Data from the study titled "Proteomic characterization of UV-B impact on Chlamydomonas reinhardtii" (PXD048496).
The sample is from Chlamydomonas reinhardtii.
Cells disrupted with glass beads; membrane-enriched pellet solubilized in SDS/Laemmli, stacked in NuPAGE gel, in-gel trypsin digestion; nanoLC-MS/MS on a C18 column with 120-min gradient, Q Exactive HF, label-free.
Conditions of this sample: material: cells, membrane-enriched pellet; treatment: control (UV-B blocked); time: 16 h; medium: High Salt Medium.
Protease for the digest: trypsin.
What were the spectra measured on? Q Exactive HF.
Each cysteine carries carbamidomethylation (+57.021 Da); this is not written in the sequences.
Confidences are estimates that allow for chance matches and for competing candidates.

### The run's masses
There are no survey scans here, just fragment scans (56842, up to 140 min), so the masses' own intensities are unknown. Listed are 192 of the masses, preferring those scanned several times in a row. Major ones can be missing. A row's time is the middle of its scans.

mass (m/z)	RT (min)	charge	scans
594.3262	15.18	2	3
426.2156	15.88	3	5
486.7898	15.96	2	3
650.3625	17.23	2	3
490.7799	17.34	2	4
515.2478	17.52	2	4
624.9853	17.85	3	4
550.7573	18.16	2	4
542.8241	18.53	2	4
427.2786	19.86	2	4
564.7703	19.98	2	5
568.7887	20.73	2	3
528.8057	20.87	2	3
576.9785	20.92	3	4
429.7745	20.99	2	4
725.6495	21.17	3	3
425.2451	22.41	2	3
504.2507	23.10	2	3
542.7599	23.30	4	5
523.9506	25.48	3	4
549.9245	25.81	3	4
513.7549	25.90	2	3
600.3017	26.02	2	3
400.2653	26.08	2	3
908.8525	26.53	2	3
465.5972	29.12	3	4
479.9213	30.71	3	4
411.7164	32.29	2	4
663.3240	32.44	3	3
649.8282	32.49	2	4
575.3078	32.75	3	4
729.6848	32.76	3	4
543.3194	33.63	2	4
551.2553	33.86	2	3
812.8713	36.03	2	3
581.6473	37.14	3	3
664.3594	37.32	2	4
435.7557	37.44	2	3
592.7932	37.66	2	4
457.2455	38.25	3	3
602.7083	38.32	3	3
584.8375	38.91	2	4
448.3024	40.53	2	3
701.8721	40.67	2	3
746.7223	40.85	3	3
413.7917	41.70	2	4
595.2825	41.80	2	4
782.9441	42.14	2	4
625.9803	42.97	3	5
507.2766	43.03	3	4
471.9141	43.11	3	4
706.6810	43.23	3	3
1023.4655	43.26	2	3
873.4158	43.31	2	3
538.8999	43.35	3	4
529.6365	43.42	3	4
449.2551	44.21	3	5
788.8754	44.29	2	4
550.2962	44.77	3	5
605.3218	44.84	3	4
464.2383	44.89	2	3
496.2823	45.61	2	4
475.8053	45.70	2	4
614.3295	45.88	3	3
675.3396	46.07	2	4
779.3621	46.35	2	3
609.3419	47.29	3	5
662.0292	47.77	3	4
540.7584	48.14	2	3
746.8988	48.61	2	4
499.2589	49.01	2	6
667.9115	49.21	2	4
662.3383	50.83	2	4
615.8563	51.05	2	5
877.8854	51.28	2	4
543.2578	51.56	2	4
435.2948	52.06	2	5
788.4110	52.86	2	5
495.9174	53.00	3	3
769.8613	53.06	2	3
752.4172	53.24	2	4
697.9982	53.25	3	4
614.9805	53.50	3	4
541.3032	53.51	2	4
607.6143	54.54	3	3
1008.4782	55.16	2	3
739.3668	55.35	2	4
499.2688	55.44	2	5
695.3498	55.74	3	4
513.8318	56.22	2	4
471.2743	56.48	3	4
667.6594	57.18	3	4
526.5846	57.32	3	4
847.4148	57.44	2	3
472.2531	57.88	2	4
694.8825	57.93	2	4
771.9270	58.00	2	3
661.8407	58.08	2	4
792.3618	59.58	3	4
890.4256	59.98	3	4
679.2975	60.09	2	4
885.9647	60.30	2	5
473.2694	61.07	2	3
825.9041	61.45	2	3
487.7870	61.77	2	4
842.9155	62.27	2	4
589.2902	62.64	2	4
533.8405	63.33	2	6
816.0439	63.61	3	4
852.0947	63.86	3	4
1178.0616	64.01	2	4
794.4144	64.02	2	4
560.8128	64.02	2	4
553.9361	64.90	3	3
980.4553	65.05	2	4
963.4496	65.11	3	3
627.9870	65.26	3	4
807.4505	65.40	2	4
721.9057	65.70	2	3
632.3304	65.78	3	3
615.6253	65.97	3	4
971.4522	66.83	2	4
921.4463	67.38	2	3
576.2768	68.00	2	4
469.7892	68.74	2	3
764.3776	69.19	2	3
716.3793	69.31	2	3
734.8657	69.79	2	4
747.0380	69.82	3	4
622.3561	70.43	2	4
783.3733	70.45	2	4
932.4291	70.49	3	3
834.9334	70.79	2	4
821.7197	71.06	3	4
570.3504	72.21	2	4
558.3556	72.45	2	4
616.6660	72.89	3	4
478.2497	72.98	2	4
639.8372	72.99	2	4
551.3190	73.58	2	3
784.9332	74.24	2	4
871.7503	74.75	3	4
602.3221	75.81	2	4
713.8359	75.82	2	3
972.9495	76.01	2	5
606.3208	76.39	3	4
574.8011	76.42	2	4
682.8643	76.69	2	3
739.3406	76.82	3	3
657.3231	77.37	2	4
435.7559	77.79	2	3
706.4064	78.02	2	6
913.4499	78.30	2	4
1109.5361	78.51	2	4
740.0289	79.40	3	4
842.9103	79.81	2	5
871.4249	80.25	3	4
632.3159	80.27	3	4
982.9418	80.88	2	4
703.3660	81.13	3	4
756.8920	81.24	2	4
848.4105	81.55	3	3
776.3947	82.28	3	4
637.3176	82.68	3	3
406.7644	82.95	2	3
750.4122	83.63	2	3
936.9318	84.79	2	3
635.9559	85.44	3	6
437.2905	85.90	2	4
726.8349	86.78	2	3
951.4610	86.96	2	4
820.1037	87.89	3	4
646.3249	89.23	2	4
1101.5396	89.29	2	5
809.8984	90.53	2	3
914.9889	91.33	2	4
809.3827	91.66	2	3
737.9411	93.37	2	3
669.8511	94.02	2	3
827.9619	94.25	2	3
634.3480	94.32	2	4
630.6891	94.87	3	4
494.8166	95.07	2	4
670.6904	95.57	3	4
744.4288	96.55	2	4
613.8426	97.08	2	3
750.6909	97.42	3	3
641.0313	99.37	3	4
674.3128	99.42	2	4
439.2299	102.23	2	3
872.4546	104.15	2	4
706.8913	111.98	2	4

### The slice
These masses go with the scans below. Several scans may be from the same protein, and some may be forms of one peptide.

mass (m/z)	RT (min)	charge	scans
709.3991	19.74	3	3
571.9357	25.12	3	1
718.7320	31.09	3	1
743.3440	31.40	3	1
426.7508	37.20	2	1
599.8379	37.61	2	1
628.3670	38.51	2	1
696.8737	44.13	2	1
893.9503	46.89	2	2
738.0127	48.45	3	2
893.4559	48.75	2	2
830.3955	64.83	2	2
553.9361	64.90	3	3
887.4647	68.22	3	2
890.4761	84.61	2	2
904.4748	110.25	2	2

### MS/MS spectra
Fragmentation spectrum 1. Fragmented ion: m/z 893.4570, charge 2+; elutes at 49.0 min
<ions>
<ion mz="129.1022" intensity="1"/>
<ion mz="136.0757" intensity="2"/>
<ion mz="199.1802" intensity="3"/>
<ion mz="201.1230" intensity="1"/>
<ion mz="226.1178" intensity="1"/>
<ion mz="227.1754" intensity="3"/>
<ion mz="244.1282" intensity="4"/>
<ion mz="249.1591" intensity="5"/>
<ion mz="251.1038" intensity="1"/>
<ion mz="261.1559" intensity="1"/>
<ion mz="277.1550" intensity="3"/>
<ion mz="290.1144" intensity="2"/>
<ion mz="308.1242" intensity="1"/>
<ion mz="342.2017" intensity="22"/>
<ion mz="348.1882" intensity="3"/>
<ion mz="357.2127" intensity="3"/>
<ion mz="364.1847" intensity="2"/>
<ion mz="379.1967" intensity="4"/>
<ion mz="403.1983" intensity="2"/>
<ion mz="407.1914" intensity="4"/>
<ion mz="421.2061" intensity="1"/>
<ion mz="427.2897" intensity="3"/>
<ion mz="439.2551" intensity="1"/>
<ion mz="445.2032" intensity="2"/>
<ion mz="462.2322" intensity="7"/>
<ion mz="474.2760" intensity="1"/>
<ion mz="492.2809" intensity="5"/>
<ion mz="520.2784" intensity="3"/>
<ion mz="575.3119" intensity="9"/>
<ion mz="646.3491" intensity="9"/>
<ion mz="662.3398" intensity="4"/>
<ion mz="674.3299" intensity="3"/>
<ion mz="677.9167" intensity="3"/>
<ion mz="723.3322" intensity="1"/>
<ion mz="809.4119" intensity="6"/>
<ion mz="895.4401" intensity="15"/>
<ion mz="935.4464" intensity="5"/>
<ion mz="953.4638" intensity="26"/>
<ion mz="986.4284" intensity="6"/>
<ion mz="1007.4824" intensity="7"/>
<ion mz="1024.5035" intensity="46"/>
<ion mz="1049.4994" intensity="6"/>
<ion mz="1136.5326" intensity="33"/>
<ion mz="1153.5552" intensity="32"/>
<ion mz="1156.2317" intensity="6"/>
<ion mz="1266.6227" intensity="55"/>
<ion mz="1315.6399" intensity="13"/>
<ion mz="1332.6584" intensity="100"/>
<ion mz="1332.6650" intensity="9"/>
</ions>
Suggested sequence: IYSGVLEAGSYALNSNK 0.99
Peaks accounted for:
- y1-H2O, 129.1022
- imm(Y), 136.0757
- y2-NH3, 244.1282
- a2, 249.1591
- internal YS, 251.1038
- y2, 261.1559
- b2, 277.1550
- internal YSG-H2O, 290.1144
- internal YSG, 308.1242
- internal VLE, 342.2017
- y3, 348.1882
- internal SGVL, 357.2127
- b3, 364.1847
- b4-H2O, 403.1983
- internal YSGV, 407.1914
- b4, 421.2061
- y4-NH3, 445.2032
- y4, 462.2322
- a5, 492.2809
- b5, 520.2784
- y5, 575.3119
- y6, 646.3491
- y7, 809.4119
- y9-H2O, 935.4464
- y9, 953.4638
- y10-NH3, 1007.4824
- y10, 1024.5035
- y11-NH3, 1136.5326
- y11, 1153.5552
- y12, 1266.6227

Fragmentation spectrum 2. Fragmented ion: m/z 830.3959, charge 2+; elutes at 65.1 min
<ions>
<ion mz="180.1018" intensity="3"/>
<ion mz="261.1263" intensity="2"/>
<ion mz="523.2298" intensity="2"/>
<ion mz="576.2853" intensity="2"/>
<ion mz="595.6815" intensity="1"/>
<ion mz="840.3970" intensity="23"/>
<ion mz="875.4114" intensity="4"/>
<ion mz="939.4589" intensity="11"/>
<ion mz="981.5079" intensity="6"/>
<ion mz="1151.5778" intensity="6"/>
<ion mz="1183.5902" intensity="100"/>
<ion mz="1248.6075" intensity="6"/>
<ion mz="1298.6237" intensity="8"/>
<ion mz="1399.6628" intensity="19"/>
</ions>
Suggested sequence: IM[+15.9949]TDPFVGSLTFCR 0.90
Peaks accounted for:
- b2, 261.1263
- y7, 840.3970
- y8, 939.4589
- y10, 1183.5902
- y11, 1298.6237
- y12, 1399.6628

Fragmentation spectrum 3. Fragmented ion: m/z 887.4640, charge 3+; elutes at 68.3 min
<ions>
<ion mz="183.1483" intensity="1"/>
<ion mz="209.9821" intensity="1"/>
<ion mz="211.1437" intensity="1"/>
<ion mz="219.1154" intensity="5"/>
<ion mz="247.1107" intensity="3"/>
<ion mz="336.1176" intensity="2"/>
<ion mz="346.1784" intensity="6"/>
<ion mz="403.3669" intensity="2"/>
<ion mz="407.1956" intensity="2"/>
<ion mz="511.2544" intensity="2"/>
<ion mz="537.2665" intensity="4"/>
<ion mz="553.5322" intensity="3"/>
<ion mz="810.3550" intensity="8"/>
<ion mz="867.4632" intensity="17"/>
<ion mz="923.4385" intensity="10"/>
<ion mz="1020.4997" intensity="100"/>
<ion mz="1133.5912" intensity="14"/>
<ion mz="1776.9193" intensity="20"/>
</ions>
Suggested sequence: M[+15.9949]VVSNLGAKPLCIQIPIGSEDQFK 0.90
Peaks accounted for:
- internal PL-CO, 183.1483
- internal PL, 211.1437
- a2, 219.1154
- b2, 247.1107
- b3, 346.1784
- y4, 537.2665
- y7, 810.3550
- y8, 923.4385
- y9, 1020.4997
- y10, 1133.5912

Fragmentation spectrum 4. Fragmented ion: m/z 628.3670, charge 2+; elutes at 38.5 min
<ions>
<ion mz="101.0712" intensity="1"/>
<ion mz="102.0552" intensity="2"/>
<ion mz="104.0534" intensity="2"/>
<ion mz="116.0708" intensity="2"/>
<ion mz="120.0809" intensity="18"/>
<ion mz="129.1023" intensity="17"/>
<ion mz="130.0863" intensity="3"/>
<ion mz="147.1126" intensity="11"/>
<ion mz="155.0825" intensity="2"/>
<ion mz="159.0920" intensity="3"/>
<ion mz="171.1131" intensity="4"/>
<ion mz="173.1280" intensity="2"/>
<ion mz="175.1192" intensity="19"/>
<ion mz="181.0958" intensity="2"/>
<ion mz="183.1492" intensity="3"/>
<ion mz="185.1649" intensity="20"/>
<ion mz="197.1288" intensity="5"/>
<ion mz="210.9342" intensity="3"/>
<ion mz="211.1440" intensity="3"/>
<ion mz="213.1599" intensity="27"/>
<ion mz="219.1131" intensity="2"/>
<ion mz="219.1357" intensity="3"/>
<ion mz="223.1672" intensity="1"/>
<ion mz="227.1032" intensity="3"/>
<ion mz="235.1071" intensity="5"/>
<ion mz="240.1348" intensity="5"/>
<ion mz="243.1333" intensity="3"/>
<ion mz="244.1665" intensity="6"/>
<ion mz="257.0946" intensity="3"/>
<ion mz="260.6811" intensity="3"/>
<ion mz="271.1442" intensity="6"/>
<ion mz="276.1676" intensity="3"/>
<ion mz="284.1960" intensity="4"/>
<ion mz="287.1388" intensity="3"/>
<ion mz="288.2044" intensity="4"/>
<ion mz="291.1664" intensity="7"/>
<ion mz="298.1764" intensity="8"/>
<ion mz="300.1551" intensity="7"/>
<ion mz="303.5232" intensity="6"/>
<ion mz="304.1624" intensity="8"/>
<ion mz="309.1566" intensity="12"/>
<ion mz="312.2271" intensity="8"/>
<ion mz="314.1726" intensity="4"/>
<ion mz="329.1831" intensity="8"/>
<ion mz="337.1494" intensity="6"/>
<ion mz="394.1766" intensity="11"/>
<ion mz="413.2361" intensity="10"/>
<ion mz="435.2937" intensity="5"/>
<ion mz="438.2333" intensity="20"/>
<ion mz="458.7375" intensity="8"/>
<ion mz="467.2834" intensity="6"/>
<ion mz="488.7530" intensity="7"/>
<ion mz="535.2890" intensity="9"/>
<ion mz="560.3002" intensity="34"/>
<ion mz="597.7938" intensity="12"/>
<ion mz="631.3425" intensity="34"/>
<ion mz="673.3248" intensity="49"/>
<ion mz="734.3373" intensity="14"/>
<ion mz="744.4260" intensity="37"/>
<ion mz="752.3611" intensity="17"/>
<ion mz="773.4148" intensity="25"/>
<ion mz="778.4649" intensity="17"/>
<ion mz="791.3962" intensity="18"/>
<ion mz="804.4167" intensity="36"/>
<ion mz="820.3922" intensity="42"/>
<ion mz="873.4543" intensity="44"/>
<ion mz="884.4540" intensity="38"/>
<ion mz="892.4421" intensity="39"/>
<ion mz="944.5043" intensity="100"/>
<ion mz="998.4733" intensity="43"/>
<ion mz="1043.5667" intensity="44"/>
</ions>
Suggested sequence: VLVAELAGGVEAK 0.99
Peaks accounted for:
- imm(E), 102.0552
- y1-H2O, 129.1023
- y1-NH3, 130.0863
- y1, 147.1126
- a2, 185.1649
- b2, 213.1599
- internal LVA, 284.1960
- internal VAE, 300.1551
- b3, 312.2271
- internal AEL, 314.1726
- y3-H2O, 329.1831
- internal LVAE, 413.2361
- y6, 560.3002
- y7, 631.3425
- y8, 744.4260
- y9, 873.4543
- y10, 944.5043
- y11, 1043.5667

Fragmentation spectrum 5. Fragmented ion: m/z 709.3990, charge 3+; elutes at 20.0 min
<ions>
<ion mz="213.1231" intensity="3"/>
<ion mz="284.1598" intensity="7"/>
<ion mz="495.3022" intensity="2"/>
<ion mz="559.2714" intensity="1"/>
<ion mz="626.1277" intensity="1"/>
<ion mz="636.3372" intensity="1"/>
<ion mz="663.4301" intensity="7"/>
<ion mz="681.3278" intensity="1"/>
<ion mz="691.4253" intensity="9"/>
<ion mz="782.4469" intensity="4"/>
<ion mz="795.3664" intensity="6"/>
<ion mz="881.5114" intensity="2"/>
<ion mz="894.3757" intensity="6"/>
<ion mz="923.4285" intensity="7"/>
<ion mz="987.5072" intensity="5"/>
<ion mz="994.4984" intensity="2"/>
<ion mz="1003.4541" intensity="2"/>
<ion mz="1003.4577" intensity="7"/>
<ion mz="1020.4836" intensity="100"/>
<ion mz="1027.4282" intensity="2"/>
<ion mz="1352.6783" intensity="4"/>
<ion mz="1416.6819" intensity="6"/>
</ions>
Suggested sequence: AGRPIPVPGSGQQVTQLGHVK 0.60
Peaks accounted for:
- b5, 495.3022
- a7, 663.4301
- b7, 691.4253
- y7, 782.4469
- y8, 881.5114

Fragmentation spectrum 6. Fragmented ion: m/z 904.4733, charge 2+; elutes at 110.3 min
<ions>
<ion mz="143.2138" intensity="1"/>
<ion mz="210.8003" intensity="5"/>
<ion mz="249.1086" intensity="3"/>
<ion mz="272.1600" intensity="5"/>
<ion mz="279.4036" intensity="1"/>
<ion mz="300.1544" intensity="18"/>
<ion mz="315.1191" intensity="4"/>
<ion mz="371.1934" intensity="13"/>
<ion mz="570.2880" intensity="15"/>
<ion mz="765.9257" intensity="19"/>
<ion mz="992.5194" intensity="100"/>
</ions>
Suggested sequence: [+27.9949]-GTIAQAFVPIVCGTAFK 0.40
Peaks accounted for:
- a3, 272.1600
- b3, 300.1544
- b4, 371.1934
- b6, 570.2880
- y9, 992.5194

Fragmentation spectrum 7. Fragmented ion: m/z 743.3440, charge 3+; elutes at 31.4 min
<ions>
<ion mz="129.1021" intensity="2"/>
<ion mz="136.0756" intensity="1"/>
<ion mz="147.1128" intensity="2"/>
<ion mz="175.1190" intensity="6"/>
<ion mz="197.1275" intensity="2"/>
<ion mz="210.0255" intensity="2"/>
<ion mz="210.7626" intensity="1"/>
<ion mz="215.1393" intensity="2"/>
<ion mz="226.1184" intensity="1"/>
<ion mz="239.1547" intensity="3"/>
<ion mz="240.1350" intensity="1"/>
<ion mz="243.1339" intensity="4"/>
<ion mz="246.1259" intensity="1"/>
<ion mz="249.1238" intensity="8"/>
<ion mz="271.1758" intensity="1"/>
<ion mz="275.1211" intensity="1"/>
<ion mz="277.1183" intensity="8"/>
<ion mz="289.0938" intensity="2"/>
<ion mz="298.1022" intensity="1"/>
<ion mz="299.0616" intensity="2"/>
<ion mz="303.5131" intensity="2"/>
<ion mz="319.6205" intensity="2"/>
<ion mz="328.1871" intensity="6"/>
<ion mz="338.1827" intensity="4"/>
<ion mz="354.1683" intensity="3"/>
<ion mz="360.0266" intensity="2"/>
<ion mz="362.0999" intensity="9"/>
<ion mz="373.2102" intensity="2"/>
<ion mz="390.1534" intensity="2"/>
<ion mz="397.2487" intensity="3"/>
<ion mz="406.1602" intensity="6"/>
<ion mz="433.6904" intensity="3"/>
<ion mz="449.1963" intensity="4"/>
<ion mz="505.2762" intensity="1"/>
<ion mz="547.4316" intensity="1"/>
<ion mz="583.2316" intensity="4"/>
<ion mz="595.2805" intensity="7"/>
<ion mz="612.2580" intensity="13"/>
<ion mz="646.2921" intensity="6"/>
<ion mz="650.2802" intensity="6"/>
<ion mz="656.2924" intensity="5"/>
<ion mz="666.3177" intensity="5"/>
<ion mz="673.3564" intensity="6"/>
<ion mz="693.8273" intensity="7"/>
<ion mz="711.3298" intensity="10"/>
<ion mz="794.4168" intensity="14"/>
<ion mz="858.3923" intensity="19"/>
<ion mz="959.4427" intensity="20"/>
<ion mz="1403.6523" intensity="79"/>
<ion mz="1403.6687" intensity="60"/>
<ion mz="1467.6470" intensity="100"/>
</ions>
Suggested sequence: FEELEIPADM[+15.9949]QDKAQEYR 0.99
Peaks accounted for:
- imm(Y), 136.0756
- y1, 175.1190
- a2, 249.1238
- b2, 277.1183
- y2, 338.1827
- b3, 406.1602
- y4, 595.2805
- y10^2, 650.2802
- y5, 666.3177
- y6, 794.4168
- y12-CH4SO, 1403.6523
- y12, 1467.6470

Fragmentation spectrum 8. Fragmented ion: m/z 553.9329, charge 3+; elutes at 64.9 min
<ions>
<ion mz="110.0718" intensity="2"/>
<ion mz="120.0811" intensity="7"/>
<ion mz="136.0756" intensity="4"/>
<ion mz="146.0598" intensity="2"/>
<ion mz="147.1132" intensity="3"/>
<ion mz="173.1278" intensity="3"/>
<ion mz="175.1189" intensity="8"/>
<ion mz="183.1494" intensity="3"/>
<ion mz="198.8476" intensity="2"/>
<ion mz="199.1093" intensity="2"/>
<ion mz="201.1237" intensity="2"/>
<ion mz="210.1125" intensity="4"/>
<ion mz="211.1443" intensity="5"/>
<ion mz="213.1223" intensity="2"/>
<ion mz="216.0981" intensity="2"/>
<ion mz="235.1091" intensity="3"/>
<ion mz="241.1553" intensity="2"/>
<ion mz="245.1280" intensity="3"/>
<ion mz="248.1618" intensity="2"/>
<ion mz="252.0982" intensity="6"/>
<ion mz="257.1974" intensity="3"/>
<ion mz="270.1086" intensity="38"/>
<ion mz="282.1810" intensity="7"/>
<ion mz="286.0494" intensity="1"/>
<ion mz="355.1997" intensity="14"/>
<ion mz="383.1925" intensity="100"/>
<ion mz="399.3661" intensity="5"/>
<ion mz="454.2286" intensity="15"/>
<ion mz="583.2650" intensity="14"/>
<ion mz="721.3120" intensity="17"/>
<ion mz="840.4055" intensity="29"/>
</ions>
Suggested sequence: IM[+15.9949]TDPFVGSLTFCR 0.90
Peaks accounted for:
- imm(F), 120.0811
- internal SL-CO, 173.1278
- y1, 175.1189
- internal SL, 201.1237
- internal PF, 245.1280
- y6-H2O^2, 383.1925
- y4, 583.2650
- b6, 721.3120
- y7, 840.4055

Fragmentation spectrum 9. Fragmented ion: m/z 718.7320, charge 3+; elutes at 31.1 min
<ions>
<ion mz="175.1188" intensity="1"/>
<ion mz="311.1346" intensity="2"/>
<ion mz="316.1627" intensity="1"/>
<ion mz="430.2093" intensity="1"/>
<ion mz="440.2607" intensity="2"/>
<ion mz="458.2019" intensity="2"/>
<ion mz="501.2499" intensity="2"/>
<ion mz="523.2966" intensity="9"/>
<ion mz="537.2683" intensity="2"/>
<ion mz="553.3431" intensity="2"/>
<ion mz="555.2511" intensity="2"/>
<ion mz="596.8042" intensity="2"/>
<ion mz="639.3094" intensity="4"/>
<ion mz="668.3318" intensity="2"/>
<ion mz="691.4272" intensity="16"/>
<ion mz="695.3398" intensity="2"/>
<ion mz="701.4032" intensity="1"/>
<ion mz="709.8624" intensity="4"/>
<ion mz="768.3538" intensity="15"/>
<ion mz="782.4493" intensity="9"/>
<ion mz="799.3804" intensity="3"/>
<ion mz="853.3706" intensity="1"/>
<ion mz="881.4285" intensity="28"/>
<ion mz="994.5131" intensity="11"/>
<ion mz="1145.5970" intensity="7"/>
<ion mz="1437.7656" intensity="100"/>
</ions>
Suggested sequence: [+27.9949]-AGRPIPVPGSGQQVTQLGHVK 0.35
Peaks accounted for:
- y4, 440.2607
- b5, 523.2966
- y5, 553.3431
- b7-H2O, 701.4032
- y7, 782.4493
- b12, 1145.5970

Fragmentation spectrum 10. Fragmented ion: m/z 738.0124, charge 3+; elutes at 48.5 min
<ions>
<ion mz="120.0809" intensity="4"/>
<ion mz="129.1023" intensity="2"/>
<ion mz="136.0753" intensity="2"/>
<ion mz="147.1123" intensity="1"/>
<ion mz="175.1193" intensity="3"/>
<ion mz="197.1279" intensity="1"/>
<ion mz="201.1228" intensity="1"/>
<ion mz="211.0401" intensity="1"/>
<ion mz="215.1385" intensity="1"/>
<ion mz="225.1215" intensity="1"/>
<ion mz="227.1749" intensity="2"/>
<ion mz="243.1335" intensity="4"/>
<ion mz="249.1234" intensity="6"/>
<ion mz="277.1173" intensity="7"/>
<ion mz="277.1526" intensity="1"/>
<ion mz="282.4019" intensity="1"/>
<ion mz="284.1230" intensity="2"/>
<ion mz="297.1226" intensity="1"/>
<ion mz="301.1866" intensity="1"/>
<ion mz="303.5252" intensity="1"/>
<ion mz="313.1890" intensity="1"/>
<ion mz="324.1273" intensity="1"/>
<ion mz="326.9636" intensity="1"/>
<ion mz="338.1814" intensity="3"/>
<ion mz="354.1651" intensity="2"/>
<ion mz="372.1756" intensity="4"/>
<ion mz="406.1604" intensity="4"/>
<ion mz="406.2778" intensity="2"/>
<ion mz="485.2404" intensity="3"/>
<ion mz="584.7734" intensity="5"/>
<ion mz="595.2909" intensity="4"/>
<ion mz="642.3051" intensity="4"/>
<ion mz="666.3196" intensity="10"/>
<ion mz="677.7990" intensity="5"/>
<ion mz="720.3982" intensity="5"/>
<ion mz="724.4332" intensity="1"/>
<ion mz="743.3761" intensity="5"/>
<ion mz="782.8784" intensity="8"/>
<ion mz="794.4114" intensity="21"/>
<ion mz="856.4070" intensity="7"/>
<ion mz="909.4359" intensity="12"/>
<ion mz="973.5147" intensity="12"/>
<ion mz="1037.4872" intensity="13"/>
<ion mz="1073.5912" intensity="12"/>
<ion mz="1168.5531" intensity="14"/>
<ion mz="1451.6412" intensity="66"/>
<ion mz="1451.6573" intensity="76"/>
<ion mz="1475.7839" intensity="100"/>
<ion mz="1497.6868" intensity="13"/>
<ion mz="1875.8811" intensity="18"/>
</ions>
Compared with scan 7, this peptide measures about 15.99 Da lighter. Recurring here: scan 7's b2, b3, y1, y2, y4, y5 and y6. Shifted by that mass: scan 7's y12 to 1451.6573.
Suggested sequence: FEELEIPADMQDKAQEYR 0.99
Peaks accounted for:
- imm(F), 120.0809
- imm(Y), 136.0753
- y1, 175.1193
- internal EL-CO, 215.1385
- internal EL-H2O, 225.1215
- internal EL, 243.1335
- a2, 249.1234
- b2, 277.1173
- internal PAD, 284.1230
- y2, 338.1814
- internal EEL-H2O, 354.1651
- internal EEL, 372.1756
- b3, 406.1604
- y9^2, 584.7734
- y4, 595.2909
- y5, 666.3196
- y11^2, 677.7990
- y13^2, 782.8784
- y6, 794.4114
- y7, 909.4359
- y8, 1037.4872
- y9, 1168.5531
- y12, 1451.6573

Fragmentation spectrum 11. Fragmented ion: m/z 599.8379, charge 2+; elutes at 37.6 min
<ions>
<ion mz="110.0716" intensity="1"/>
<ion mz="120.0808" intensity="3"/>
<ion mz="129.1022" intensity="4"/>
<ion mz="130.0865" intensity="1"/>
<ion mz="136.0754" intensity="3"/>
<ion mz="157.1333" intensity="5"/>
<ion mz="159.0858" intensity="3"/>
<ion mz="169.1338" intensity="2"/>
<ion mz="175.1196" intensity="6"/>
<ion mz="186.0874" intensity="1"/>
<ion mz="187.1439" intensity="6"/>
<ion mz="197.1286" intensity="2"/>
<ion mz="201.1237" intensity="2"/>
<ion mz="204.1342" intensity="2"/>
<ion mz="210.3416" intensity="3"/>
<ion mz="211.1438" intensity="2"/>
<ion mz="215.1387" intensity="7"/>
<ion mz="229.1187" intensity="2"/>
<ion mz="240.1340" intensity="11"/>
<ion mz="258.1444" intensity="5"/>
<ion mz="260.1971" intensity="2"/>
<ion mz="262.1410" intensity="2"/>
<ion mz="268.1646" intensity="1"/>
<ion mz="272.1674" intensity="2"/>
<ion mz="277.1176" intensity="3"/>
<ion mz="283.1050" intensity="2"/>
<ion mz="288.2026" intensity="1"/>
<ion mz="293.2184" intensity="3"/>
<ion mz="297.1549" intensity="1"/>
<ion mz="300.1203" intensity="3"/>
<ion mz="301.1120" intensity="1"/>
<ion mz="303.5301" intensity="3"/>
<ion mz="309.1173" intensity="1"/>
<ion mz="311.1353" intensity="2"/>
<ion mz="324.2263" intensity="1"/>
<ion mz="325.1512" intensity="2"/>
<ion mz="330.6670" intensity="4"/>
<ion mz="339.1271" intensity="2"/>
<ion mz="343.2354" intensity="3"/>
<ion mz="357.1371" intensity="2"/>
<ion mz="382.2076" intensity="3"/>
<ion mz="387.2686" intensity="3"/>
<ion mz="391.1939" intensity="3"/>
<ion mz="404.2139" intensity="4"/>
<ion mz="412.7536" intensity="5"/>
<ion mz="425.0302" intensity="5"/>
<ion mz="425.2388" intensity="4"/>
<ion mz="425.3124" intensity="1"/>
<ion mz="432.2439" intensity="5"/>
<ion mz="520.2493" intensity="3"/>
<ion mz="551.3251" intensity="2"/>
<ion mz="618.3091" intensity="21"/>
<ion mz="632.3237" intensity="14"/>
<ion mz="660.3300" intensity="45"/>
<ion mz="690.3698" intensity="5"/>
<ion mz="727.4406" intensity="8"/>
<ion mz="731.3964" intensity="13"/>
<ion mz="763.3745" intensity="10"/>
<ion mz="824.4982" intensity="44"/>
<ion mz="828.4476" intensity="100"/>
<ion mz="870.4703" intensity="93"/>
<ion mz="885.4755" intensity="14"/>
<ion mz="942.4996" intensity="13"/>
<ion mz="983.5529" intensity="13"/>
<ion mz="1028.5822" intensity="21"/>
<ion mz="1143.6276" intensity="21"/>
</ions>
Suggested sequence: VTGLPVLDAEGK 0.99
Peaks accounted for:
- y1-H2O, 129.1022
- y1-NH3, 130.0865
- b2, 201.1237
- y2, 204.1342
- b3-H2O, 240.1340
- b3, 258.1444
- internal GLP, 268.1646
- y4, 404.2139
- internal PVLD, 425.2388
- y6, 632.3237
- y7, 731.3964
- y8, 828.4476

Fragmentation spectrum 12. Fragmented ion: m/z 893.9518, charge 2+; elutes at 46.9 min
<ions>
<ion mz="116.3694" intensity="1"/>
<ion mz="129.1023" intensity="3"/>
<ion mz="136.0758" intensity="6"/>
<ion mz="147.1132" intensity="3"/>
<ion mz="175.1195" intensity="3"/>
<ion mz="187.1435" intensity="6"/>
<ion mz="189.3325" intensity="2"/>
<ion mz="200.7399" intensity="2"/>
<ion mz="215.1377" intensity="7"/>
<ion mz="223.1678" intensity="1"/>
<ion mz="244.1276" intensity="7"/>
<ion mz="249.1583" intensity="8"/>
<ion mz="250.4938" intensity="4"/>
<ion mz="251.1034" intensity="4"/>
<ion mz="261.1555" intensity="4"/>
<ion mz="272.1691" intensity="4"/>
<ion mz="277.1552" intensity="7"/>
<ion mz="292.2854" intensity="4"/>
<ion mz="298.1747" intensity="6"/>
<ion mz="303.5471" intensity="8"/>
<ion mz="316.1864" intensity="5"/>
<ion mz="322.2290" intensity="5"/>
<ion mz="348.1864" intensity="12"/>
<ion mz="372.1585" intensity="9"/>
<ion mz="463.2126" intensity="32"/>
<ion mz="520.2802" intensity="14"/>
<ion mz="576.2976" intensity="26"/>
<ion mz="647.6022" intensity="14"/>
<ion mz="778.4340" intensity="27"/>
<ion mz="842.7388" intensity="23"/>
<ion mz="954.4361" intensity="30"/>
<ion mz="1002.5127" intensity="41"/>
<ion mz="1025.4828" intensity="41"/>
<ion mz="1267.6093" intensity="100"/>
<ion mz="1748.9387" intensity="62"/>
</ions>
Against scan 1, this peptide measures about 0.99 Da heavier. The peaks in common include scan 1's b2, b5, y2 and y3. Shifted by that mass: scan 1's y4 to 463.2126, y5 to 576.2976, y9 to 954.4361, y10 to 1025.4828, y12 to 1267.6093.
Suggested sequence: IYSGVLEAGSYALN[+0.9840]SNK 0.90
Peaks accounted for:
- y1-H2O, 129.1023
- imm(Y), 136.0758
- y1, 147.1132
- y2-NH3, 244.1276
- a2, 249.1583
- internal YS, 251.1034
- y2, 261.1555
- b2, 277.1552
- y3, 348.1864
- y4, 463.2126
- b5, 520.2802
- y5, 576.2976
- y9, 954.4361
- y10, 1025.4828
- y12, 1267.6093

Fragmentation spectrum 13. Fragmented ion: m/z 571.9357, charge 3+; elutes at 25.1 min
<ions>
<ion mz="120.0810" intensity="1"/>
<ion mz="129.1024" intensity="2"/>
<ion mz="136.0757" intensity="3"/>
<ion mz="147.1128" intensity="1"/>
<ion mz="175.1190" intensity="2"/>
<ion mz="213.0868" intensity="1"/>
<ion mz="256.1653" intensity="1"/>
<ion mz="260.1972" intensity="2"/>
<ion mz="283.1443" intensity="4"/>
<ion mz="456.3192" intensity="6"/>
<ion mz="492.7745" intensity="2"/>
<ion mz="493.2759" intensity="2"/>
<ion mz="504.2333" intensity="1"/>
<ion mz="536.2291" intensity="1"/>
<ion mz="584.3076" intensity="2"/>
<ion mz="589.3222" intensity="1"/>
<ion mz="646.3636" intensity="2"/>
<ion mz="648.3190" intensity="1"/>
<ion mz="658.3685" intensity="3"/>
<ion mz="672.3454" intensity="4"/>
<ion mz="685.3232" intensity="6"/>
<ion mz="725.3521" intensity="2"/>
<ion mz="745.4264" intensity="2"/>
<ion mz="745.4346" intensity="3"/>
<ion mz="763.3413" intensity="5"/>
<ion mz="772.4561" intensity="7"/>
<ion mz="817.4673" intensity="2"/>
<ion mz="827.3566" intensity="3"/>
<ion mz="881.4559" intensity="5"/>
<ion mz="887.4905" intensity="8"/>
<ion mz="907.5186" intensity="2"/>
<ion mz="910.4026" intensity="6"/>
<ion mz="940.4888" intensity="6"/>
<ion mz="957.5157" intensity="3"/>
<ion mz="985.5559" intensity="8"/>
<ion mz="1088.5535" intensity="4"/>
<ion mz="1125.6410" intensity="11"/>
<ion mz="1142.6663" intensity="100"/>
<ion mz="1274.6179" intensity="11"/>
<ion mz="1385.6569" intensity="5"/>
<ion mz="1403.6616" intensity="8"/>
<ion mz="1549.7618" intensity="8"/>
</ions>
Suggested sequence: YFEGEMPDEATIRR 0.90
Peaks accounted for:
- imm(F), 120.0810
- imm(Y), 136.0757
- y1, 175.1190
- a2, 283.1443
- y6, 745.4346
- y8-NH3, 940.4888
- y8, 957.5157
- y9, 1088.5535
- y11, 1274.6179
- y12-H2O, 1385.6569
- y12, 1403.6616

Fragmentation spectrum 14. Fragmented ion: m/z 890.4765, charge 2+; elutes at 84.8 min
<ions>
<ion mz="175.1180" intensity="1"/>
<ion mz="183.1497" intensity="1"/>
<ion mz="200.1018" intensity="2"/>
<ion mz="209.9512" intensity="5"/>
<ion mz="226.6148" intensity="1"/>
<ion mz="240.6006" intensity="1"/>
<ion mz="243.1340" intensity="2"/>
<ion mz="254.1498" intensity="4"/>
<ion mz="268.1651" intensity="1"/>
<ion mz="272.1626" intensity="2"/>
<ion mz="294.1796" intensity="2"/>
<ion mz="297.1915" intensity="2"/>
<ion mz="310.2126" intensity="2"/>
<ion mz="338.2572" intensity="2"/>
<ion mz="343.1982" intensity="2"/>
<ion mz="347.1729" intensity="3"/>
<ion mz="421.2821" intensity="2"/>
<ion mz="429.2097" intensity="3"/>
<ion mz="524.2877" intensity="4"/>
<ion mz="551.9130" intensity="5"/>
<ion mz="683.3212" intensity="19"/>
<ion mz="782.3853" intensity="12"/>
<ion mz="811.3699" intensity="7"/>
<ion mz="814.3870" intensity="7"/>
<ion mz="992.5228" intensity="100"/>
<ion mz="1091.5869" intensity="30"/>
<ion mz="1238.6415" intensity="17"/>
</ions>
Suggested sequence: GTIAQAFVPIVCGTAFK 0.99
Peaks accounted for:
- internal AQ, 200.1018
- b3-H2O, 254.1498
- b3, 272.1626
- y2, 294.1796
- internal VPI, 310.2126
- b4, 343.1982
- internal QAF, 347.1729
- b6-H2O, 524.2877
- y6, 683.3212
- y7, 782.3853
- y9, 992.5228
- y10, 1091.5869
- y11, 1238.6415

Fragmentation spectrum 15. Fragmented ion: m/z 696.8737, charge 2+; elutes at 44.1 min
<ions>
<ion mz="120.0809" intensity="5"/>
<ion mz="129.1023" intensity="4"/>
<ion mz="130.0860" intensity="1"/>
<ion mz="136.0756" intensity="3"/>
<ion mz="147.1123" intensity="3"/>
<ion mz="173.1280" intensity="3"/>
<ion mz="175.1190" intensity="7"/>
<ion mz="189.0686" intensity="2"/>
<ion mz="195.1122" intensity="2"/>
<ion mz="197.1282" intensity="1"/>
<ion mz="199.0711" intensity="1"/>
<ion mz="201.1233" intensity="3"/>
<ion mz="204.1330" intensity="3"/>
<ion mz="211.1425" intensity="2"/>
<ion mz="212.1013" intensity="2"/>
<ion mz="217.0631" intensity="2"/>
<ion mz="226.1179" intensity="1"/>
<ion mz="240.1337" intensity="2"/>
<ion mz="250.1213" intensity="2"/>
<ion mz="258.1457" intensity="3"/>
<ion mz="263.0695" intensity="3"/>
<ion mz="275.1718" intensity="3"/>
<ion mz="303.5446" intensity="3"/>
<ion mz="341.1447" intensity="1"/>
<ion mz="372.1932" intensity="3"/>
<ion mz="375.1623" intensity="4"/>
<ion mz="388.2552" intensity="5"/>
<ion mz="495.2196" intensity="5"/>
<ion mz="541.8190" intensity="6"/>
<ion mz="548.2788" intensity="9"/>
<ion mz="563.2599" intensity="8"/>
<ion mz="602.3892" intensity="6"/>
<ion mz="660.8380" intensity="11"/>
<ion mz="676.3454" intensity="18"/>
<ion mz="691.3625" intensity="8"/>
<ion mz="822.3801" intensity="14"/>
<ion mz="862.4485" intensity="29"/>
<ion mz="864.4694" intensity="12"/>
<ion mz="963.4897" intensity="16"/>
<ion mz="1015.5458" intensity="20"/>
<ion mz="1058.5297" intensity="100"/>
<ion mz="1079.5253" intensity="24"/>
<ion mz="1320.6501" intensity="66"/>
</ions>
Suggested sequence: ISLGSAM[+15.9949]DTLLAGK 0.99
Peaks accounted for:
- y1-H2O, 129.1023
- y1-NH3, 130.0860
- y1, 147.1123
- a2, 173.1280
- b2, 201.1233
- y2, 204.1330
- y3-NH3, 258.1457
- y3, 275.1718
- y4, 388.2552
- y6, 602.3892
- b7, 676.3454
- y11-CH4SO, 1015.5458
- y11, 1079.5253

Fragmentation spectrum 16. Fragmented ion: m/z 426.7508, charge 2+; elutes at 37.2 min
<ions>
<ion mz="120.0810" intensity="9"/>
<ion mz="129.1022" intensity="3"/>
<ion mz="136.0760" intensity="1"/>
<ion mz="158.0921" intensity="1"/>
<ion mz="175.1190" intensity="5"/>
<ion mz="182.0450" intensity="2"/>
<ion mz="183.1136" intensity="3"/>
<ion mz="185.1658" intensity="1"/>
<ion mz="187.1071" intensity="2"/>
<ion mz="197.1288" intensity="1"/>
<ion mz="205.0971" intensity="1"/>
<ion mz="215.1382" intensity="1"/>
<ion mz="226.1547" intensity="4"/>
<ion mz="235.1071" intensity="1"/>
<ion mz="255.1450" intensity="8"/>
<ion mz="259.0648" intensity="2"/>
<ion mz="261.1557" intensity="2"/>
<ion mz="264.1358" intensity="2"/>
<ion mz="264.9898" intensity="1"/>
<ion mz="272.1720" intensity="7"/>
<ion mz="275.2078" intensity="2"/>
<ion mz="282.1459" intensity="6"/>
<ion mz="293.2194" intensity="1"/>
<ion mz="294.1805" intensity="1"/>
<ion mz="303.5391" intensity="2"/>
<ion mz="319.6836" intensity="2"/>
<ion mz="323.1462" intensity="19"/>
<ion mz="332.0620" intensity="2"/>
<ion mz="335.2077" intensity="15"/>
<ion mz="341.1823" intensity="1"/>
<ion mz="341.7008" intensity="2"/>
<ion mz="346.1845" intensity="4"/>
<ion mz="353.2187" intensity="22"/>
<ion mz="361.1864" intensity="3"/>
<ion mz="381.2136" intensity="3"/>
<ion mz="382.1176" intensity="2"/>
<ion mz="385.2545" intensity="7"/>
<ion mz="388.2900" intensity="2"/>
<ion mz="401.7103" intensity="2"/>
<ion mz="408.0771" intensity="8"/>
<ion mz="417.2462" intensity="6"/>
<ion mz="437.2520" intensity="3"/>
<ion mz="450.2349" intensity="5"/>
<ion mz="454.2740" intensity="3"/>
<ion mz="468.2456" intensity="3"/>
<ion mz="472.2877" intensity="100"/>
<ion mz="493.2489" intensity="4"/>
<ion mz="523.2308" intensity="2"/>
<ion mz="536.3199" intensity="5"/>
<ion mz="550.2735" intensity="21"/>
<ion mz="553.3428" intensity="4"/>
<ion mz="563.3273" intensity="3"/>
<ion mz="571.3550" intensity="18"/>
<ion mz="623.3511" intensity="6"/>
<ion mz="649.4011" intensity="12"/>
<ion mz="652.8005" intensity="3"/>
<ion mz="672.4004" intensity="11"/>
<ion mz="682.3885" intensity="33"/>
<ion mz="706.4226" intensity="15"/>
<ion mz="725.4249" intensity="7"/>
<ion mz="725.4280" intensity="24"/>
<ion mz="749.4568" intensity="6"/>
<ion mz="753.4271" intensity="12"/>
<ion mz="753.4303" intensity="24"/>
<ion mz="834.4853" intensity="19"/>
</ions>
Suggested sequence: VPAEALPR 0.90
Peaks accounted for:
- y1-NH3, 158.0921
- y1, 175.1190
- b2, 197.1288
- y2-NH3, 255.1450
- y2, 272.1720
- y6-H2O^2, 319.6836
- y3, 385.2545
- b5-H2O, 450.2349
- b5, 468.2456
- y7, 753.4271

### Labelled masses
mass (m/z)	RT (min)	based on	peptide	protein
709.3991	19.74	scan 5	AGRPIPVPGSGQQVTQLGHVK (uncertain)	Rap38, if the peptide is right
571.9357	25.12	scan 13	YFEGEMPDEATIRR	Elongation factor G, chloroplastic (A0A2K3E076)
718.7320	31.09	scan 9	[+27.9949]-AGRPIPVPGSGQQVTQLGHVK (only a guess)	Rap38, if the peptide is right
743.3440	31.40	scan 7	FEELEIPADM[+15.9949]QDKAQEYR	Elongation factor G, chloroplastic (A0A2K3E076)
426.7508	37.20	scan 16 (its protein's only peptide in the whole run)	VPAEALPR	tca1 (rests on one peptide)
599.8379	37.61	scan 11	VTGLPVLDAEGK	CBS domain-containing protein (A0A2K3E1J3)
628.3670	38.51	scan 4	VLVAELAGGVEAK	Alanine--tRNA ligase (A0A2K3DH31)
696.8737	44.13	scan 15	ISLGSAM[+15.9949]DTLLAGK	CBS domain-containing protein (A0A2K3E1J3)
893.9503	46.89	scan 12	IYSGVLEAGSYALN[+0.9840]SNK	Elongation factor G, chloroplastic (A0A2K3E076)
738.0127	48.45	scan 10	FEELEIPADMQDKAQEYR	Elongation factor G, chloroplastic (A0A2K3E076)
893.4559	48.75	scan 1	IYSGVLEAGSYALNSNK	Elongation factor G, chloroplastic (A0A2K3E076)
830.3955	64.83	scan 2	IM[+15.9949]TDPFVGSLTFCR	Elongation factor G, chloroplastic (A0A2K3E076)
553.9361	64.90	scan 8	IM[+15.9949]TDPFVGSLTFCR	Elongation factor G, chloroplastic (A0A2K3E076)
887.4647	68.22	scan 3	M[+15.9949]VVSNLGAKPLCIQIPIGSEDQFK	Elongation factor G, chloroplastic (A0A2K3E076)
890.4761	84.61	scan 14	GTIAQAFVPIVCGTAFK	Elongation factor G, chloroplastic (A0A2K3E076)
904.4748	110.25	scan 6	[+27.9949]-GTIAQAFVPIVCGTAFK (only a guess)	Elongation factor G, chloroplastic (A0A2K3E076), if the peptide is right

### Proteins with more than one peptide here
- Scans 1, 2, 3, 7, 8, 10, 12, 13 and 14: 6 peptides of Elongation factor G, chloroplastic (CHLRE_02g076250v5, A0A2K3E076). These scans cover residues 228-251, 273-290, 308-321, 326-342 and 395-425 of its 776 residues. Scan 6 may belong here too.
- Scans 11 and 15: 2 peptides of CBS domain-containing protein (CHLRE_02g095077v5, A0A2K3E1J3). These scans cover residues 140-151 and 359-372 of its 395 residues.